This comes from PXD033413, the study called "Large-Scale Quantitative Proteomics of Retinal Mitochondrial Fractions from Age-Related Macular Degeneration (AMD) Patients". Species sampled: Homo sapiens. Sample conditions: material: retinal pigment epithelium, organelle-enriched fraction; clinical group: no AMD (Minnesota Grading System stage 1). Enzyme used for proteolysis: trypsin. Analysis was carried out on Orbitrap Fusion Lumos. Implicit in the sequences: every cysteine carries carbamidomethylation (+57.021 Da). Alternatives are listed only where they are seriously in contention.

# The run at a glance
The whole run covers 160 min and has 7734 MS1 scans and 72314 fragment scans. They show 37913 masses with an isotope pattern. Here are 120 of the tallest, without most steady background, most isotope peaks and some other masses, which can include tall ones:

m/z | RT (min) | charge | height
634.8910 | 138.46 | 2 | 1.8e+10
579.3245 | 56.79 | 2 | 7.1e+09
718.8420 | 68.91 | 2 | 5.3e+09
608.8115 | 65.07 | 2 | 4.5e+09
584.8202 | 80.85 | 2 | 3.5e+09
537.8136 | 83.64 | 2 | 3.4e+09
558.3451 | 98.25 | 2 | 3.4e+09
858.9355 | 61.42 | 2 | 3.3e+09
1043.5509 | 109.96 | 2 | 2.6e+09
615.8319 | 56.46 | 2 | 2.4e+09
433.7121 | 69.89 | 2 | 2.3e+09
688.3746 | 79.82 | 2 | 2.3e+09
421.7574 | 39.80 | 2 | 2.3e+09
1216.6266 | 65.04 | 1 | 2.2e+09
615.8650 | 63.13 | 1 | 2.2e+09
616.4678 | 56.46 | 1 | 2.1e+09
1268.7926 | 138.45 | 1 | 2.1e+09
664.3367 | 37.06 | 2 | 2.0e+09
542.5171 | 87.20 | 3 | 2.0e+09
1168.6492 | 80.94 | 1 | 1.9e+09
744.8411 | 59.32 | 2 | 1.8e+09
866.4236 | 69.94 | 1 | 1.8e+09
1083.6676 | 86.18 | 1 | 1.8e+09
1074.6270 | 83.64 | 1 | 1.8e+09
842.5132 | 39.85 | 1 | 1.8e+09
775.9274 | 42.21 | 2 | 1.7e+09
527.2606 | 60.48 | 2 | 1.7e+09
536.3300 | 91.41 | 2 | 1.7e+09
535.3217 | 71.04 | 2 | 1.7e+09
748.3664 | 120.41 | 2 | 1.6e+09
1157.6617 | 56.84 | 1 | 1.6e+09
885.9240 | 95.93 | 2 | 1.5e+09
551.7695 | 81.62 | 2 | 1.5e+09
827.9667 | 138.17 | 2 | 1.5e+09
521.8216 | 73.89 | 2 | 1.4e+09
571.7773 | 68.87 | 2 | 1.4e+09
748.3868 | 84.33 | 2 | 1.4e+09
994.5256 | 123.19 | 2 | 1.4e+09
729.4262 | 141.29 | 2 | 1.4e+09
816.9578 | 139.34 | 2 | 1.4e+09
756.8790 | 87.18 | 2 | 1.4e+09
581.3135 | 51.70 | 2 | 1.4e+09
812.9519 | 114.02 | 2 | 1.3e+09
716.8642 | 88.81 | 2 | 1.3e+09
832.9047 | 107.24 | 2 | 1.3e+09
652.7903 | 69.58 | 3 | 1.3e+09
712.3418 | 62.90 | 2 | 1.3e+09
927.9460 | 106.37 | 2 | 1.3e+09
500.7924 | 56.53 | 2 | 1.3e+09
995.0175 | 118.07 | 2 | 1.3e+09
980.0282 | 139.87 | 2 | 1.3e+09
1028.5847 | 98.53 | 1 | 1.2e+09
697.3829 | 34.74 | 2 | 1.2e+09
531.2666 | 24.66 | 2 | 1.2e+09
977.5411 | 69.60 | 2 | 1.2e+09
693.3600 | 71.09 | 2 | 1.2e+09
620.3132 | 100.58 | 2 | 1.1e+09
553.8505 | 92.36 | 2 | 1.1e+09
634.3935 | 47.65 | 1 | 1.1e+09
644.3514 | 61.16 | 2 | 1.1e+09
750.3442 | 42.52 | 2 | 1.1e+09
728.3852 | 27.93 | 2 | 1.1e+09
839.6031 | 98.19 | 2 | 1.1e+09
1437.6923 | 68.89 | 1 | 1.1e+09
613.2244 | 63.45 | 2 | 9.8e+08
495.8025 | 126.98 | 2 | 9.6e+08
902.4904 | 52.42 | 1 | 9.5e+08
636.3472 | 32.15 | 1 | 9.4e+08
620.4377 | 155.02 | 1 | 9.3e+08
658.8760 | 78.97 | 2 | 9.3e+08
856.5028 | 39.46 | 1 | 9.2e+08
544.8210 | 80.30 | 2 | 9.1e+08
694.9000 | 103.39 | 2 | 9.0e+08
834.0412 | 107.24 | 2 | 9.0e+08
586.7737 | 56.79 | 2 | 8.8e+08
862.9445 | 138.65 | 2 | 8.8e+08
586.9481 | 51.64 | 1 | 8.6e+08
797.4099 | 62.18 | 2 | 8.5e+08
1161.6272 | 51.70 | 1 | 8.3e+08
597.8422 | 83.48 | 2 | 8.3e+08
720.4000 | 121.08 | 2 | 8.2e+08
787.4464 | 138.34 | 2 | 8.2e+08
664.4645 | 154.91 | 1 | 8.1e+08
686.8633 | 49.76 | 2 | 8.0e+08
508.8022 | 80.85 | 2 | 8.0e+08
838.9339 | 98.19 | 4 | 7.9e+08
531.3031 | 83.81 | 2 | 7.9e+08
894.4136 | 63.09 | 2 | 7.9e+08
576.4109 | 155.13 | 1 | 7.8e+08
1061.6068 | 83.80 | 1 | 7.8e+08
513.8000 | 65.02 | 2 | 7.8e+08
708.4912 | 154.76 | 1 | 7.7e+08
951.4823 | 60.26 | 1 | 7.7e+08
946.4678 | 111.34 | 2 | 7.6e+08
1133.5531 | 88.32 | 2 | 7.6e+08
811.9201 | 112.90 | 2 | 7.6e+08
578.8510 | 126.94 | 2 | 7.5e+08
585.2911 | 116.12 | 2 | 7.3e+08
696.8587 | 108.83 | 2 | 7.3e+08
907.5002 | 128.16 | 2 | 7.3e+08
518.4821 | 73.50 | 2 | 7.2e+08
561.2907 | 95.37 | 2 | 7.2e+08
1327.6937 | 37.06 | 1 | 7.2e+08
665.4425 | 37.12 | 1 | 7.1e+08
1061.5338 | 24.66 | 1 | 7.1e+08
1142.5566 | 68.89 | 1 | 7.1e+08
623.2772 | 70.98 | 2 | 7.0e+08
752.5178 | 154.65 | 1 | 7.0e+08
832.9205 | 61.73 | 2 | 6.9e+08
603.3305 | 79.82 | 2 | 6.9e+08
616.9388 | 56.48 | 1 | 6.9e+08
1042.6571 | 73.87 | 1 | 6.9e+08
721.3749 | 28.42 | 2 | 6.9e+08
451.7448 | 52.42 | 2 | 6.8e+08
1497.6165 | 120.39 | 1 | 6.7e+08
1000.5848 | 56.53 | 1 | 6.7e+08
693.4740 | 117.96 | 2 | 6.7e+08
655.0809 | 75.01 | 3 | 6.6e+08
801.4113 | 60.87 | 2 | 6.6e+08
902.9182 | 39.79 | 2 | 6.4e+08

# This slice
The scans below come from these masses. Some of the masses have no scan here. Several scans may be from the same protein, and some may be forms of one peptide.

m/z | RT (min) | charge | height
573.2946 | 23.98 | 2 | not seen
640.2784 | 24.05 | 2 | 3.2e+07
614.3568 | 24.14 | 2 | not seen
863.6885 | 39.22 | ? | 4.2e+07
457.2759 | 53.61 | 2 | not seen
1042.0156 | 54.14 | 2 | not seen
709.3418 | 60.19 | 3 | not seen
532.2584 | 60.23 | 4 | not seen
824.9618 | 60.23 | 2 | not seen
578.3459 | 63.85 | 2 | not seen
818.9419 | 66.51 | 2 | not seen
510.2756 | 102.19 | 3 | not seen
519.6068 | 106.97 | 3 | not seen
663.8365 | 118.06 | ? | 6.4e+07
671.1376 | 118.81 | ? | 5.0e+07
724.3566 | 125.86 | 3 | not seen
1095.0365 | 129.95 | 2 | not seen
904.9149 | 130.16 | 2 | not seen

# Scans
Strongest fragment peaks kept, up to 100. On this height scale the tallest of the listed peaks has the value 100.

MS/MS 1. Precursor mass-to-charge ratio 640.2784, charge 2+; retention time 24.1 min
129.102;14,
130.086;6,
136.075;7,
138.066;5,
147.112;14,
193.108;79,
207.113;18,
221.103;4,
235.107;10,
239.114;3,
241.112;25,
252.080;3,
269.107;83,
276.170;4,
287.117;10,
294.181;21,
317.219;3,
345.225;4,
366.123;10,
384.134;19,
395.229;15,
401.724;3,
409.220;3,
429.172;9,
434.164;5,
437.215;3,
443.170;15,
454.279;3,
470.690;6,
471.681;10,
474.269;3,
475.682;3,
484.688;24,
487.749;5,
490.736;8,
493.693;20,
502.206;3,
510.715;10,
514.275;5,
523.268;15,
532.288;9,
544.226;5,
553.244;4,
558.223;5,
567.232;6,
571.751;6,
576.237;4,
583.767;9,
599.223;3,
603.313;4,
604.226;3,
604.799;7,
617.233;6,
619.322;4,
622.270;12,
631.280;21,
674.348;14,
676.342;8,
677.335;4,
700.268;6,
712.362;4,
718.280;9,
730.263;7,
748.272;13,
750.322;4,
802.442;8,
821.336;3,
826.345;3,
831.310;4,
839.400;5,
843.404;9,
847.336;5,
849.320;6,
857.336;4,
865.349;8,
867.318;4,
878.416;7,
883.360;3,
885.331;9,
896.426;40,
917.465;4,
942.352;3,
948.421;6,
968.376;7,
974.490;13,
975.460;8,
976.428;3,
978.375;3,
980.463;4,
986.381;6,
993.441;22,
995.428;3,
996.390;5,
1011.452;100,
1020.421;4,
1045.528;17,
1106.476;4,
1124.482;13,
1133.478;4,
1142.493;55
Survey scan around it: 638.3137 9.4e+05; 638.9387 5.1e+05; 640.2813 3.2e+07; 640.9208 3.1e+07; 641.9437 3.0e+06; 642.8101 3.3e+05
Peak annotations:
y1-H2O 129.102
y1-NH3 130.086
imm(Y) 136.075
y1 147.112
int(HT-H2O) 221.103
int(HT) 239.114
a2 241.112
b2 269.107
y2-H2O 276.170
y2 294.181
b3-H2O 366.123
b3 384.134
y3 395.229
b8-H2O²⁺ 434.164
b8²⁺ 443.170
b9-H2O²⁺ 484.688
b9²⁺ 493.693
y4-H2O 514.275
y4 532.288
b10-H2O²⁺ 558.223
b10²⁺ 567.232
y10²⁺ 571.751
y5 619.322
p-H2O²⁺ 631.280
y6 676.342
b7-H2O 730.263
b7 748.272
y7 839.400
a8 857.336
b8-H2O 867.318
y8-H2O 878.416
b8 885.331
y8 896.426
b9-H2O 968.376
b9 986.381
y9-H2O 993.441
y9 1011.452
y10-H2O 1124.482
y10 1142.493
Best hit: HMN[Deamidated]GYGSHTFK [99%]

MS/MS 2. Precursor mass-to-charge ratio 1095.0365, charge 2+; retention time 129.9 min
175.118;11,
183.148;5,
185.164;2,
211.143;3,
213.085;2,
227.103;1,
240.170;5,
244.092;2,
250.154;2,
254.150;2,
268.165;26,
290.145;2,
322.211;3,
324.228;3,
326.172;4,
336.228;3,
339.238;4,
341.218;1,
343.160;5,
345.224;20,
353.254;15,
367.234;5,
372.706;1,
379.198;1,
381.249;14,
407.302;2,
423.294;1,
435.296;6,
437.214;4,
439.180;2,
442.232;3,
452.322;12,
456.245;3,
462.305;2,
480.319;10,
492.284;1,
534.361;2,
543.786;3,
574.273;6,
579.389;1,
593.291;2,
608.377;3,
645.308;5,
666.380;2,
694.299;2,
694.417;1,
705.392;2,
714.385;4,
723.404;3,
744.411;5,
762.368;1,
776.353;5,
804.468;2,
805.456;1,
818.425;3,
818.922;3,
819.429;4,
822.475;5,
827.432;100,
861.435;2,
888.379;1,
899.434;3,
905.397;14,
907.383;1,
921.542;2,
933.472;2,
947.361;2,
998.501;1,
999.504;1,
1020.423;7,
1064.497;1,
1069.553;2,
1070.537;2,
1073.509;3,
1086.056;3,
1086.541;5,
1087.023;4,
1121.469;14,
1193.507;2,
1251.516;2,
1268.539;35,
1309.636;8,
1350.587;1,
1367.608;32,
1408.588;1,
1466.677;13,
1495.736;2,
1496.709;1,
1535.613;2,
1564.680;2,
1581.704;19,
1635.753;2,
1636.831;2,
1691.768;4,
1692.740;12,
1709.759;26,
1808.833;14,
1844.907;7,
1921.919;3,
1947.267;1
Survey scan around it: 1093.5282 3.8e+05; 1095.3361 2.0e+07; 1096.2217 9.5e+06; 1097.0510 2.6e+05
Peak annotations:
y1 175.118
int(PL-CO) 183.148
int(PL) 211.143
a3 240.170
int(QD) 244.092
b3-H2O 250.154
b3 268.165
y2 290.145
int(PLL) 324.228
int(LVQ) 341.218
int(VQD) 343.160
a4 353.254
b4 381.249
int(PLLV) 423.294
y3 437.214
int(VQDV) 442.232
a5 452.322
int(LVQD) 456.245
b5-H2O 462.305
b5 480.319
y4 574.273
b6 608.377
y5 645.308
int(PLLVQD) 666.380
b7-H2O 705.392
b7 723.404
y6 776.353
b8-H2O 804.468
b8-NH3 805.456
b8 822.475
y7 905.397
b9 921.542
y8 1020.423
y9 1121.469
y10-NH3 1251.516
y10 1268.539
y11-NH3 1350.587
y11 1367.608
y12 1466.677
y13-NH3 1564.680
y13 1581.704
y14-NH3 1692.740
y14 1709.759
y15 1808.833
y16 1921.919
Best hit: GPLLVQDVVFTDEMAHFDR [99%]

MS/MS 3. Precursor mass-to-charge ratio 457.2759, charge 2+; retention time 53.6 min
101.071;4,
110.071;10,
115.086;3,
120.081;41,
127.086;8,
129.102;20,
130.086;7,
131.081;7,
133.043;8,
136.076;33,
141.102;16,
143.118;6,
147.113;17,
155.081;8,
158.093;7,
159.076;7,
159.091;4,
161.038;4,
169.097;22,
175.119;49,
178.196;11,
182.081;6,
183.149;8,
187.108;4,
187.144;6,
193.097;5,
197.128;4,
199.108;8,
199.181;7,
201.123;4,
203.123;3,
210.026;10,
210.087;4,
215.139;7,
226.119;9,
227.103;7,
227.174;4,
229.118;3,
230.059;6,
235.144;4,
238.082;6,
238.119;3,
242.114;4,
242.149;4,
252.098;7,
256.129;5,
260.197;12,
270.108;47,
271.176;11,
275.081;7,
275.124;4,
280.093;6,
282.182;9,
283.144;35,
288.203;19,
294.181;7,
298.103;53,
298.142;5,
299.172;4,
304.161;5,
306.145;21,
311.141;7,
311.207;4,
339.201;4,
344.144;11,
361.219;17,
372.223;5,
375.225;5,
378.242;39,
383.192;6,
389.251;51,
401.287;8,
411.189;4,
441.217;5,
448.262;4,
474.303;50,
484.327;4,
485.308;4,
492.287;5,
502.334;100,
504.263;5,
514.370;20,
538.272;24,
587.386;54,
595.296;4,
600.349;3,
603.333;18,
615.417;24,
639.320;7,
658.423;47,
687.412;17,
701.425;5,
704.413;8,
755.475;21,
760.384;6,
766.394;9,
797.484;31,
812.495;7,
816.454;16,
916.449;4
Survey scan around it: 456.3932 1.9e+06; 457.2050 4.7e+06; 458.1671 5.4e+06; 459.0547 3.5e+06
Peak annotations:
a2 131.081
y1-NH3 158.093
b2 159.076
y1 175.119
int(GPA) 226.119
b3-H2O 238.119
b3 256.129
int(PAL) 282.182
int(GPAL) 339.201
y3 361.219
y7²⁺ 378.242
y4 474.303
y5 587.386
y6 658.423
y7 755.475
y8 812.495
Best hit: TGPALLSVR [99%]

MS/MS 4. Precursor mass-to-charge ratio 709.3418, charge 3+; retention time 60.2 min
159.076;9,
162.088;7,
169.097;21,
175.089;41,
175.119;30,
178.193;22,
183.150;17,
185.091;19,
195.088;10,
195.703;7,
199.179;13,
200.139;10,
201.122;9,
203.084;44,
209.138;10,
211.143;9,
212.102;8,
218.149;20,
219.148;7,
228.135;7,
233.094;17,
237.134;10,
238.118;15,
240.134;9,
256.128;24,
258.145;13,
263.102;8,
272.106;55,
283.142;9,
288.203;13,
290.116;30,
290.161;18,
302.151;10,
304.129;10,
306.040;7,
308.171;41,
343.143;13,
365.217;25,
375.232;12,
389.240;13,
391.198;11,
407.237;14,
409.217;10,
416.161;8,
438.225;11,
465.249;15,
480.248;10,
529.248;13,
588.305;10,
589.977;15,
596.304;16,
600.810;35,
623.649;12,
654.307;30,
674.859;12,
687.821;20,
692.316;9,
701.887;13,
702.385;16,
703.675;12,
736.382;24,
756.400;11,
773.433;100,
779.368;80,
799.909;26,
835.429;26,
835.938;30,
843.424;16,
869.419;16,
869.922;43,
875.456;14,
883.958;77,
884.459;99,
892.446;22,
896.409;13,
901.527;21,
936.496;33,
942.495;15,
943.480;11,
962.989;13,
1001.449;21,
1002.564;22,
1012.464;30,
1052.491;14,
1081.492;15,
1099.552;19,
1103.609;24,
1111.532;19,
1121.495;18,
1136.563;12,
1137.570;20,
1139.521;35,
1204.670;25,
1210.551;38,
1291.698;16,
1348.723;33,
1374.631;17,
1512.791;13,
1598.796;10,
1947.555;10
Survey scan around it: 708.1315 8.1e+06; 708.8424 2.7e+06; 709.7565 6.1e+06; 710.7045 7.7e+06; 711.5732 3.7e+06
Peak annotations:
y2-H2O 200.139
y2-NH3 201.122
y2 218.149
a2 233.094
y3 365.217
y4 480.248
p-NH3³⁺ 703.675
y6 756.400
y7 843.424
y15²⁺ 869.419
y8 942.495
y10 1136.563
Best hit: EMKPGFYHGHVSYLDFAK [90%]
Probably co-isolated: MASAPASYGSTTTKPMGLLSR, charge 3, m/z 709.69; its peaks: y1 175.119, b2 203.084, b3 290.116, y3 375.232, y7 773.433, y8 901.527, y11 1204.670, y12 1291.698, y13 1348.723

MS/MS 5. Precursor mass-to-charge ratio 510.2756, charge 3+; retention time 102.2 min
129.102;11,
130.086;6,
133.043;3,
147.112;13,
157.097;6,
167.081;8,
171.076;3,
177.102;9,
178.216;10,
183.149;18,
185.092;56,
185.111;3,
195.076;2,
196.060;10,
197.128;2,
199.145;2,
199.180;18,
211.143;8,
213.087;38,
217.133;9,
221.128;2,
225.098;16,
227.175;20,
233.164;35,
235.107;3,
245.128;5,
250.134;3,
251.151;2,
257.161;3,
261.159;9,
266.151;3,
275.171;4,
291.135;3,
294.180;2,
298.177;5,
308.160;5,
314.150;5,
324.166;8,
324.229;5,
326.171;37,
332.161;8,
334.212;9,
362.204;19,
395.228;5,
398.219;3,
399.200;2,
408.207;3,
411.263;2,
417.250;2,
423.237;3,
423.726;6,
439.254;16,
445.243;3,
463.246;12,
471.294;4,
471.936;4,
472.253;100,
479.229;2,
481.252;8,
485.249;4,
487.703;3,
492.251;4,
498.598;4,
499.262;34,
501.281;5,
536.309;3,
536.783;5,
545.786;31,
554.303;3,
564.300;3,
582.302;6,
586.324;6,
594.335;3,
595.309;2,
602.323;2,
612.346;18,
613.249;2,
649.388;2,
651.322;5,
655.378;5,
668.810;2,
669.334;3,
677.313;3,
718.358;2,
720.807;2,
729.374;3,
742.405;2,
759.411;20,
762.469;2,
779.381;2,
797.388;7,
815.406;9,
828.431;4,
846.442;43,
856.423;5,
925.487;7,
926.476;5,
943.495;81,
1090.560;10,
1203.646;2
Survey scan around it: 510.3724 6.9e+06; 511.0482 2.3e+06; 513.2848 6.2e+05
Peak annotations:
y1-H2O 129.102
y1-NH3 130.086
y1 147.112
int(PI-CO) 183.149
a2 185.092
b2-H2O 195.076
int(IL-CO) 199.180
int(PI) 211.143
b2 213.087
int(FP-CO) 217.133
int(HS) 225.098
int(IL) 227.175
int(LF-CO) 233.164
int(SF) 235.107
int(FP) 245.128
y4²⁺ 250.134
int(IH) 251.151
y2-H2O 257.161
int(LF) 261.159
y2 275.171
a3 298.177
b3-H2O 308.160
int(FPS-H2O) 314.150
int(PIL) 324.229
b3 326.171
int(FPS) 332.161
y3 362.204
int(FIH) 398.219
y7²⁺ 423.726
b4 439.254
int(LFPS) 445.243
y8-H2O²⁺ 463.246
int(PILF) 471.294
y12³⁺ 471.936
y8²⁺ 472.253
int(FPSF) 479.229
y4-H2O 481.252
int(SFIH) 485.249
y4 499.262
y9-H2O²⁺ 536.783
y9²⁺ 545.786
int(PSFIH) 582.302
b5 586.324
y5-H2O 594.335
y10²⁺ 602.323
y5 612.346
int(PILFPS) 655.378
int(PSFIHS) 669.334
y6 759.411
y7-H2O 828.431
y7 846.442
y8-H2O 925.487
y8-NH3 926.476
y8 943.495
y9 1090.560
y10 1203.646
Best hit: DPILFPSFIHSQK [99%]

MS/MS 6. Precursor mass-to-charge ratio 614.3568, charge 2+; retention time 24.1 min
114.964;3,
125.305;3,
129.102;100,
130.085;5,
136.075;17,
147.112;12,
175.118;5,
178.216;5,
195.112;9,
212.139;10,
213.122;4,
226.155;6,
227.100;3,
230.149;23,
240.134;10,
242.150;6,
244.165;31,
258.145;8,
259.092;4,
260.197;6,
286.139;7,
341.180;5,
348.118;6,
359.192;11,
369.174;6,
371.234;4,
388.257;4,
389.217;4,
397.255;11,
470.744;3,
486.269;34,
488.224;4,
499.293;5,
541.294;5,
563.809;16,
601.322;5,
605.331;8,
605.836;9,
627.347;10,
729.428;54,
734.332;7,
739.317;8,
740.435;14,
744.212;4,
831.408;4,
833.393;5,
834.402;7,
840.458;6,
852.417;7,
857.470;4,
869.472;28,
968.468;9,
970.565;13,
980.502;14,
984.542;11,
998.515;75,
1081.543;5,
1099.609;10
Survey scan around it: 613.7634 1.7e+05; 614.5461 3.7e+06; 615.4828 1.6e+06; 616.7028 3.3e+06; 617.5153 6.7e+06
Peak annotations:
y1-H2O 129.102
y1-NH3 130.085
imm(Y) 136.075
y1 147.112
y2-H2O 226.155
a2 230.149
b2-H2O 240.134
y2 244.165
b2 258.145
b3 371.234
int(PYK) 389.217
int(PPYK) 486.269
b4 499.293
p-NH3²⁺ 605.836
y6 729.428
y7-NH3 840.458
y8 970.565
b8 984.542
y9 1099.609
Best hit: KEIQPPYKPK [99%]
Probably co-isolated: TKEELTEHIK, charge 2, m/z 614.33; its peaks: y2 260.197, b3 359.192, y3 397.255, b5 601.322, y5 627.347, b7 831.408, y7 869.472, b8 968.468, y8 998.515

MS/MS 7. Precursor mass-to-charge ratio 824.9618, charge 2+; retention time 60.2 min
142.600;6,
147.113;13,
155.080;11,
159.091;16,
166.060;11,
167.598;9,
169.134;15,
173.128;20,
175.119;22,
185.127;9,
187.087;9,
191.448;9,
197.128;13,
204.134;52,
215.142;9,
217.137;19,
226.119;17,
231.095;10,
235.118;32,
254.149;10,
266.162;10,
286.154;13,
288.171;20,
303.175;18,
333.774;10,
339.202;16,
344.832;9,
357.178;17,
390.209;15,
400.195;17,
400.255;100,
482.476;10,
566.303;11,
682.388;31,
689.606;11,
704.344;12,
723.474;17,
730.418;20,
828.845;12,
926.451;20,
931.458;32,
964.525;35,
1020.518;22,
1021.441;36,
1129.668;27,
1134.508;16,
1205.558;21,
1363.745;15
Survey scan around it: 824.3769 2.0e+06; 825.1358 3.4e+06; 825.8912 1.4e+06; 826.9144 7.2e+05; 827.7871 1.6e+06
Peak annotations:
y1 147.113
imm(W) 159.091
y2 204.134
int(PVG) 254.149
b2 286.154
y4 400.255
y12²⁺ 682.388
y7 723.474
b7 926.451
y10 1129.668
Best hit: VWPHKDYPLIPVGK [90%]

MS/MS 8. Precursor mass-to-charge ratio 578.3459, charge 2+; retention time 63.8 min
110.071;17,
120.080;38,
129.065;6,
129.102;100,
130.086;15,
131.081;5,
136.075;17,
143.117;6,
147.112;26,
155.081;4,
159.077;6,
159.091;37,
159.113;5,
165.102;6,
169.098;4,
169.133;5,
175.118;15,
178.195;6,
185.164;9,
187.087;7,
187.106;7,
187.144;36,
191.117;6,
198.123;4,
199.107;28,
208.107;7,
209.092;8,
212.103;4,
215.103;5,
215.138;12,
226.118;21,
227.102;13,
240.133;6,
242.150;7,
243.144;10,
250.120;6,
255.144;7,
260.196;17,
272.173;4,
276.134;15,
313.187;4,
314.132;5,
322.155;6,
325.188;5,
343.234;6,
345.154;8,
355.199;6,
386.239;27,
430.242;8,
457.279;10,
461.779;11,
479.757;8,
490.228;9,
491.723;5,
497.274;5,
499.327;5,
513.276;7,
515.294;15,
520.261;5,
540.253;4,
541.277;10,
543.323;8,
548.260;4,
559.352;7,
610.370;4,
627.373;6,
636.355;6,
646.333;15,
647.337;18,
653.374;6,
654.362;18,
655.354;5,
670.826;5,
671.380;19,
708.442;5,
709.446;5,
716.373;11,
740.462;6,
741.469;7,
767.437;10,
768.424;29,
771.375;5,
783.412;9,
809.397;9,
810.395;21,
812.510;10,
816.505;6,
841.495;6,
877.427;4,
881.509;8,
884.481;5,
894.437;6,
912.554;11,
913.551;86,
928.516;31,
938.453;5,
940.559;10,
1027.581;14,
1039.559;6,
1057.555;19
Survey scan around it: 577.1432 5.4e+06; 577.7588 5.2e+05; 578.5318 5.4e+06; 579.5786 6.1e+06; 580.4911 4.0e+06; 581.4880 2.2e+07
Peak annotations:
y1-H2O 129.102
y1-NH3 130.086
y1 147.112
imm(W) 159.091
b2-NH3 226.118
b2 243.144
y2 260.196
int(PGSL) 355.199
y8²⁺ 457.279
int(PGSLW) 541.277
y4 559.352
int(PGSLWI) 654.362
y6-H2O 741.469
b7 783.412
y7 816.505
y8 913.551
y9 1027.581
Best hit: KNPGSLWILK [99%]

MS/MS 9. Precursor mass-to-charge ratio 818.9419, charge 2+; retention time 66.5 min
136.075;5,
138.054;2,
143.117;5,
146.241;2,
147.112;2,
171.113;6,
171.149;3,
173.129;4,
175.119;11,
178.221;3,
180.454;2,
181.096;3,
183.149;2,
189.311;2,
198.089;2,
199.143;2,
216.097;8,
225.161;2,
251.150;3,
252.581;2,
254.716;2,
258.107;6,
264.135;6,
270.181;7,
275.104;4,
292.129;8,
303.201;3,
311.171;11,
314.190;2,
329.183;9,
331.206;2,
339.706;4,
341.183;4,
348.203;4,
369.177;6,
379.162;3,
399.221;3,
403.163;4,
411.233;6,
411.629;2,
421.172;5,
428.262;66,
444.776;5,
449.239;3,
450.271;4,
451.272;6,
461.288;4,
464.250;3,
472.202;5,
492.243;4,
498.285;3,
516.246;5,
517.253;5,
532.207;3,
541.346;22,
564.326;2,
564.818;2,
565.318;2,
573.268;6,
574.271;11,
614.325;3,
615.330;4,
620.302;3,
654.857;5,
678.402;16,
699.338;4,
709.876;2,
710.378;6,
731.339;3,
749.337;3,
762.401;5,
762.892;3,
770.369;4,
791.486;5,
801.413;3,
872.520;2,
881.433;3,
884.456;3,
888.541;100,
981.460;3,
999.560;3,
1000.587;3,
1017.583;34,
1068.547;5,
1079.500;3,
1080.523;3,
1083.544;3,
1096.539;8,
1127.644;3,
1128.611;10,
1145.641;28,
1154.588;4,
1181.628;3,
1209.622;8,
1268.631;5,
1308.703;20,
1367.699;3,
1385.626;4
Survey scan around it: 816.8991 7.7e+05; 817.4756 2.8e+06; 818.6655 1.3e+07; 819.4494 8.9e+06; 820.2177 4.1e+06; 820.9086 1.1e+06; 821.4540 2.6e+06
Peak annotations:
imm(Y) 136.075
a2 173.129
y1 175.119
int(SQ-H2O) 198.089
int(SQ) 216.097
int(LH) 251.150
int(QE) 258.107
int(QY-CO) 264.135
int(QY) 292.129
b3-H2O 311.171
b3 329.183
y3 331.206
int(PLH) 348.203
int(SQY) 379.162
int(YQE-H2O) 403.163
y4-NH3 411.233
int(YQE) 421.172
y4 428.262
y8²⁺ 444.776
int(PLHL) 461.288
a4 464.250
b4 492.243
y5 541.346
y10-H2O²⁺ 564.326
y10-NH3²⁺ 564.818
y10-NH3²⁺ M+1 565.318
b5 620.302
y11²⁺ 654.857
y6 678.402
y12-H2O²⁺ 709.876
y12-NH3²⁺ 710.378
b6-H2O 731.339
b6 749.337
y13²⁺ 762.401
y7 791.486
y8 888.541
y9-H2O 999.560
y9 1017.583
a9 1068.547
b9 1096.539
y10-NH3 1128.611
y10 1145.641
a10 1181.628
b10 1209.622
y11 1308.703
Best hit: LSQYQEPLHLPGVR [99%]

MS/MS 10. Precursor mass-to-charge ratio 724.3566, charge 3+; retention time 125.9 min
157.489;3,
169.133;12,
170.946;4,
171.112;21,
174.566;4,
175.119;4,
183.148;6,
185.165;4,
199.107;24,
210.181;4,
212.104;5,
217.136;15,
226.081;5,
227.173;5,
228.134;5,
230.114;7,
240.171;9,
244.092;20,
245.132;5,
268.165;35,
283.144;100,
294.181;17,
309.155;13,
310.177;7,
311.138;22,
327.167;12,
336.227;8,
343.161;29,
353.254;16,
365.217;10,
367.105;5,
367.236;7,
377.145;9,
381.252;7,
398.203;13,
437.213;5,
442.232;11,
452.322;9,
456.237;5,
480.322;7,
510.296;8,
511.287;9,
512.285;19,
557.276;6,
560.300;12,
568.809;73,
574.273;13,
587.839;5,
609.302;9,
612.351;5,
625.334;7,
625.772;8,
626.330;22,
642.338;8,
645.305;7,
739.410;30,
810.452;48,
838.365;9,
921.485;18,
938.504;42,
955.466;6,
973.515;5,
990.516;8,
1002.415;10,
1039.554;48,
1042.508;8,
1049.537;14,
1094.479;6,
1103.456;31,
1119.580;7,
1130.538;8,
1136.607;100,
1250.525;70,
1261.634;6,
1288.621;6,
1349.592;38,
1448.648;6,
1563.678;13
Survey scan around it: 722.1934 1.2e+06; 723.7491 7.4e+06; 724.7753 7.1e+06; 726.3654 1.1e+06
Relative to scan 2, the neutral mass is about 18.01 Da lighter. The peaks in common include that scan's b3, b4, b5, y1, y3, y4 and y5. Shifted by that mass: that scan's y8 to 1002.415, y9 to 1103.456, y10 to 1250.525, y11 to 1349.592, y12 to 1448.648.
Peak annotations:
y1 175.119
a3 240.171
b3 268.165
int(VQD) 343.161
a4 353.254
b4 381.252
y3 437.213
int(VQDV) 442.232
a5 452.322
b5 480.322
y4 574.273
y10²⁺ 625.772
y5 645.305
y8 1002.415
y9 1103.456
y10 1250.525
y11 1349.592
y12 1448.648
y13 1563.678
Best hit: GPLLVQDVVFTD[Dehydrated]EMAHFDR [70%]; GPLLVQDVVFTDE[Dehydrated]MAHFDR [10%]; another sequence or form [20%]
The site of the modification is ambiguous.

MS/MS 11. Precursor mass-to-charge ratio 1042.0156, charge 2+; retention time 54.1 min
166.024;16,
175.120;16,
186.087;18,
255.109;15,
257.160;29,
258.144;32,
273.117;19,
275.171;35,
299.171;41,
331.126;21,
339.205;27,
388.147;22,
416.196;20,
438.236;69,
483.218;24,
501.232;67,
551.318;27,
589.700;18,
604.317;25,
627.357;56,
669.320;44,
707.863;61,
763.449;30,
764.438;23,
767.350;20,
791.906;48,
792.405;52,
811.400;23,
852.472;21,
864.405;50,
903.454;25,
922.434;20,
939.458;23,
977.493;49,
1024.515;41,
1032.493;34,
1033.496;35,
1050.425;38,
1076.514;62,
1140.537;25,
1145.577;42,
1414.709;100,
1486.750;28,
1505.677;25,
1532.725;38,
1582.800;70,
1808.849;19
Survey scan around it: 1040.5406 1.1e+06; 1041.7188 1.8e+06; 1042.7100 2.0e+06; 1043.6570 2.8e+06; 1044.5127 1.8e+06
Peak annotations: none made
Best hit: no reliable match

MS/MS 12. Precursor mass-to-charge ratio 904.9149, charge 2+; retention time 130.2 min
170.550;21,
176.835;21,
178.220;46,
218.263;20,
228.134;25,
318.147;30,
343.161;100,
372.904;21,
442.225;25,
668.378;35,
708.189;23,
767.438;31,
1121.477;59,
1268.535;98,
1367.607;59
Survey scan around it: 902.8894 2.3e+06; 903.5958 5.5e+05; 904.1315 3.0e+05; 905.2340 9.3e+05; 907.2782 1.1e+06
Relative to scan 2, the neutral mass is about 380.24 Da lighter. Shared peaks include that scan's y9, y10 and y11. Shifted by that mass: scan 2's b6 to 228.134 (b2 here), b7 to 343.161 (b3 here), b8 to 442.225 (b4 here).
Peak annotations:
b2 228.134
b3 343.161
b4 442.225
y9 1121.477
y10 1268.535
y11 1367.607
Best hit: VQDVVFTDEMAHFDR [90%]

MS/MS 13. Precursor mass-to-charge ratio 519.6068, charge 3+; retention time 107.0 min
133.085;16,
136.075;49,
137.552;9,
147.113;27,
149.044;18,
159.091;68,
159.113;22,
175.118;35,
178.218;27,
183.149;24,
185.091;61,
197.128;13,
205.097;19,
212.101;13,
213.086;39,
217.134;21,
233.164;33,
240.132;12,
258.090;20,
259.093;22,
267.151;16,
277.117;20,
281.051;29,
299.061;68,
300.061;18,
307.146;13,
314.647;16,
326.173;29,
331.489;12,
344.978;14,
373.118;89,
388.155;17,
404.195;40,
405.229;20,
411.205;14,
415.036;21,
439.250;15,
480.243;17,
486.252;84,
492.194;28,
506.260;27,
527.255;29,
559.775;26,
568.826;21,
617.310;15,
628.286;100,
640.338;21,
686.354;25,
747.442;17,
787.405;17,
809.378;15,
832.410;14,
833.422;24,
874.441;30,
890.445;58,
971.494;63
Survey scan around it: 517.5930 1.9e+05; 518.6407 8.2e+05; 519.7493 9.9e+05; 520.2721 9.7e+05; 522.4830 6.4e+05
Relative to scan 5, the neutral mass is about 27.99 Da heavier. Recurring here: that scan's b2, b3, b4 and y1. Moved by the same mass: that scan's y4 to 527.255, y5 to 640.338, y6 to 787.405, y7 to 874.441, y8 to 971.494.
Peak annotations:
y1 147.113
a2 185.091
b2 213.086
b3 326.173
b4 439.250
y8²⁺ 486.252
y4 527.255
y9²⁺ 559.775
y5 640.338
y6 787.405
y7 874.441
y8 971.494
Best hit: DPILFPSFIHS[Formyl]QK [85%]; another sequence or form [15%]

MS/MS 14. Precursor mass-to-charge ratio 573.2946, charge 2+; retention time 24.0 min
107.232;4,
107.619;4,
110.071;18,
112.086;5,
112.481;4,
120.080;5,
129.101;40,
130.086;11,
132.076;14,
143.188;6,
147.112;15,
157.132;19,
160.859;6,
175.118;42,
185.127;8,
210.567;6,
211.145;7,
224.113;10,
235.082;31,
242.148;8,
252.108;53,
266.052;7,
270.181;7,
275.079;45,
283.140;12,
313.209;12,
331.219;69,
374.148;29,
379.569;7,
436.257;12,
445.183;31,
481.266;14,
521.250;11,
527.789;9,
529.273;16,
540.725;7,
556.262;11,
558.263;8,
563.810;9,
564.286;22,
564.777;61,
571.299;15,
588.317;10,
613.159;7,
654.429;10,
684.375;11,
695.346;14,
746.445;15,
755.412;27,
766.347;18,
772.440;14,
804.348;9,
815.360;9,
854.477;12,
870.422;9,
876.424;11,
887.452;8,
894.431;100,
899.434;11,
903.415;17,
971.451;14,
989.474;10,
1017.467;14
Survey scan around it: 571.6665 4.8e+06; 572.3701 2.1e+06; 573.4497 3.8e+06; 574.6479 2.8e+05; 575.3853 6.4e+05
Peak annotations:
imm(R-NH3) 112.086
y1 175.118
b2 275.079
y2-H2O 313.209
y2 331.219
b3 374.148
y8²⁺ 436.257
b4 445.183
b5 558.263
p-H2O²⁺ 564.286
p-NH3²⁺ 564.777
y5-NH3 571.299
y5 588.317
y6-NH3 684.375
y7-NH3 755.412
y7 772.440
b8 815.360
y8-NH3 854.477
b9 971.451
Best hit: NCVAIAADRR [99%]

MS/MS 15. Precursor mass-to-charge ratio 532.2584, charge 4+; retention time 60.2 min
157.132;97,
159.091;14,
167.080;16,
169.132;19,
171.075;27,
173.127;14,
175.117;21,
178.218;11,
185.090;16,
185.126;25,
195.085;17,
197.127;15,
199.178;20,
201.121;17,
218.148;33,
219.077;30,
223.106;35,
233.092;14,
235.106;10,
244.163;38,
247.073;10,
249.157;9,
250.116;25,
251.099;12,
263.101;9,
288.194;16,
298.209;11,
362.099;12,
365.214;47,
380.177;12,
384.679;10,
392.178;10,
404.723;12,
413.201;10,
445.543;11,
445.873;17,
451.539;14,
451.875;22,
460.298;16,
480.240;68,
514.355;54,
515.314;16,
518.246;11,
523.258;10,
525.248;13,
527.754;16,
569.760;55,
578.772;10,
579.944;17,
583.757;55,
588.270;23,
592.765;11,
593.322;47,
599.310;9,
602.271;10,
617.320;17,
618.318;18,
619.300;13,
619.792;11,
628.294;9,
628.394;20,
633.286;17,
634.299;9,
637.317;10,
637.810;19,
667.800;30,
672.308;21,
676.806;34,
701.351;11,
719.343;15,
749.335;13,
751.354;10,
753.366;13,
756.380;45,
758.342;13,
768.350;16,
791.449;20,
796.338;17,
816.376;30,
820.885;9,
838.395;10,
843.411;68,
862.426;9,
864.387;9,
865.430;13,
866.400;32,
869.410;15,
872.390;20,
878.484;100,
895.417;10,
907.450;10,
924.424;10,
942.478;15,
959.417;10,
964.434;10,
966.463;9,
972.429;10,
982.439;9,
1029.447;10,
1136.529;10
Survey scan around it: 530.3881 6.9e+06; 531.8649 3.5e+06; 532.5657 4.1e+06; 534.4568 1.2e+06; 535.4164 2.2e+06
The same neutral mass as scan 4, at another charge and at about the same time. The peaks in common include that scan's y2, y3, y4, y7, y8 and y15²⁺.
Peak annotations:
y2-NH3 201.121
y2 218.148
a2 233.092
b4-NH3²⁺ 235.106
y3 365.214
int(YLD) 392.178
y7-H2O²⁺ 413.201
y4 480.240
b5-H2O 525.248
p-H2O⁴⁺ 527.754
y15³⁺ 579.944
b10-H2O²⁺ 583.757
b10²⁺ 592.765
y5 593.322
b11-H2O²⁺ 633.286
y11²⁺ 637.317
b6-H2O 672.308
b12-H2O²⁺ 676.806
y6 756.380
b13-H2O²⁺ 758.342
y14²⁺ 820.885
y7 843.411
y15²⁺ 869.410
b15-H2O²⁺ 872.390
y8 942.478
b8-H2O 972.429
b9-H2O 1029.447
Best hit: EMKPGFYHGHVSYLDFAK [99%]

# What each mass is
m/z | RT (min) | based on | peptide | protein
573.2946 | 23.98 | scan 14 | NCVAIAADRR | PSMB3
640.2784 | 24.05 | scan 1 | HMN[Deamidated]GYGSHTFK | CAT
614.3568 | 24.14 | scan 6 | KEIQPPYKPK | PRKCB
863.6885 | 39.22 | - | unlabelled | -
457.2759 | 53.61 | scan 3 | TGPALLSVR | GCSH
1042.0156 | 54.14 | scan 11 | unlabelled | -
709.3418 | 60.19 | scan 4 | EMKPGFYHGHVSYLDFAK | HS2ST1
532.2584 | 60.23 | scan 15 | EMKPGFYHGHVSYLDFAK | HS2ST1
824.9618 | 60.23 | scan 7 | VWPHKDYPLIPVGK | CAT
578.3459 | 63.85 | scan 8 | KNPGSLWILK | SFXN4
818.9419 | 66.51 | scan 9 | LSQYQEPLHLPGVR | PCCA
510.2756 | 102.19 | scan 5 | DPILFPSFIHSQK | CAT
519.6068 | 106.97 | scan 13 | DPILFPSFIHS[Formyl]QK | CAT
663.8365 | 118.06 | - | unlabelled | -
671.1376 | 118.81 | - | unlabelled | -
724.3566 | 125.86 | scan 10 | GPLLVQDVVFTD[Dehydrated]EMAHFDR (uncertain) | CAT, if the peptide is right
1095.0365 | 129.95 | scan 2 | GPLLVQDVVFTDEMAHFDR | CAT
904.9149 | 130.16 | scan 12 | VQDVVFTDEMAHFDR | CAT

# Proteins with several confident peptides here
- Scans 1, 2, 5, 7, 12 and 13: 5 peptides of Catalase (CAT, P04040). These scans cover residues 48-66, 157-169, 211-221 and 302-315 of its 527 residues. Scan 10 may belong here too.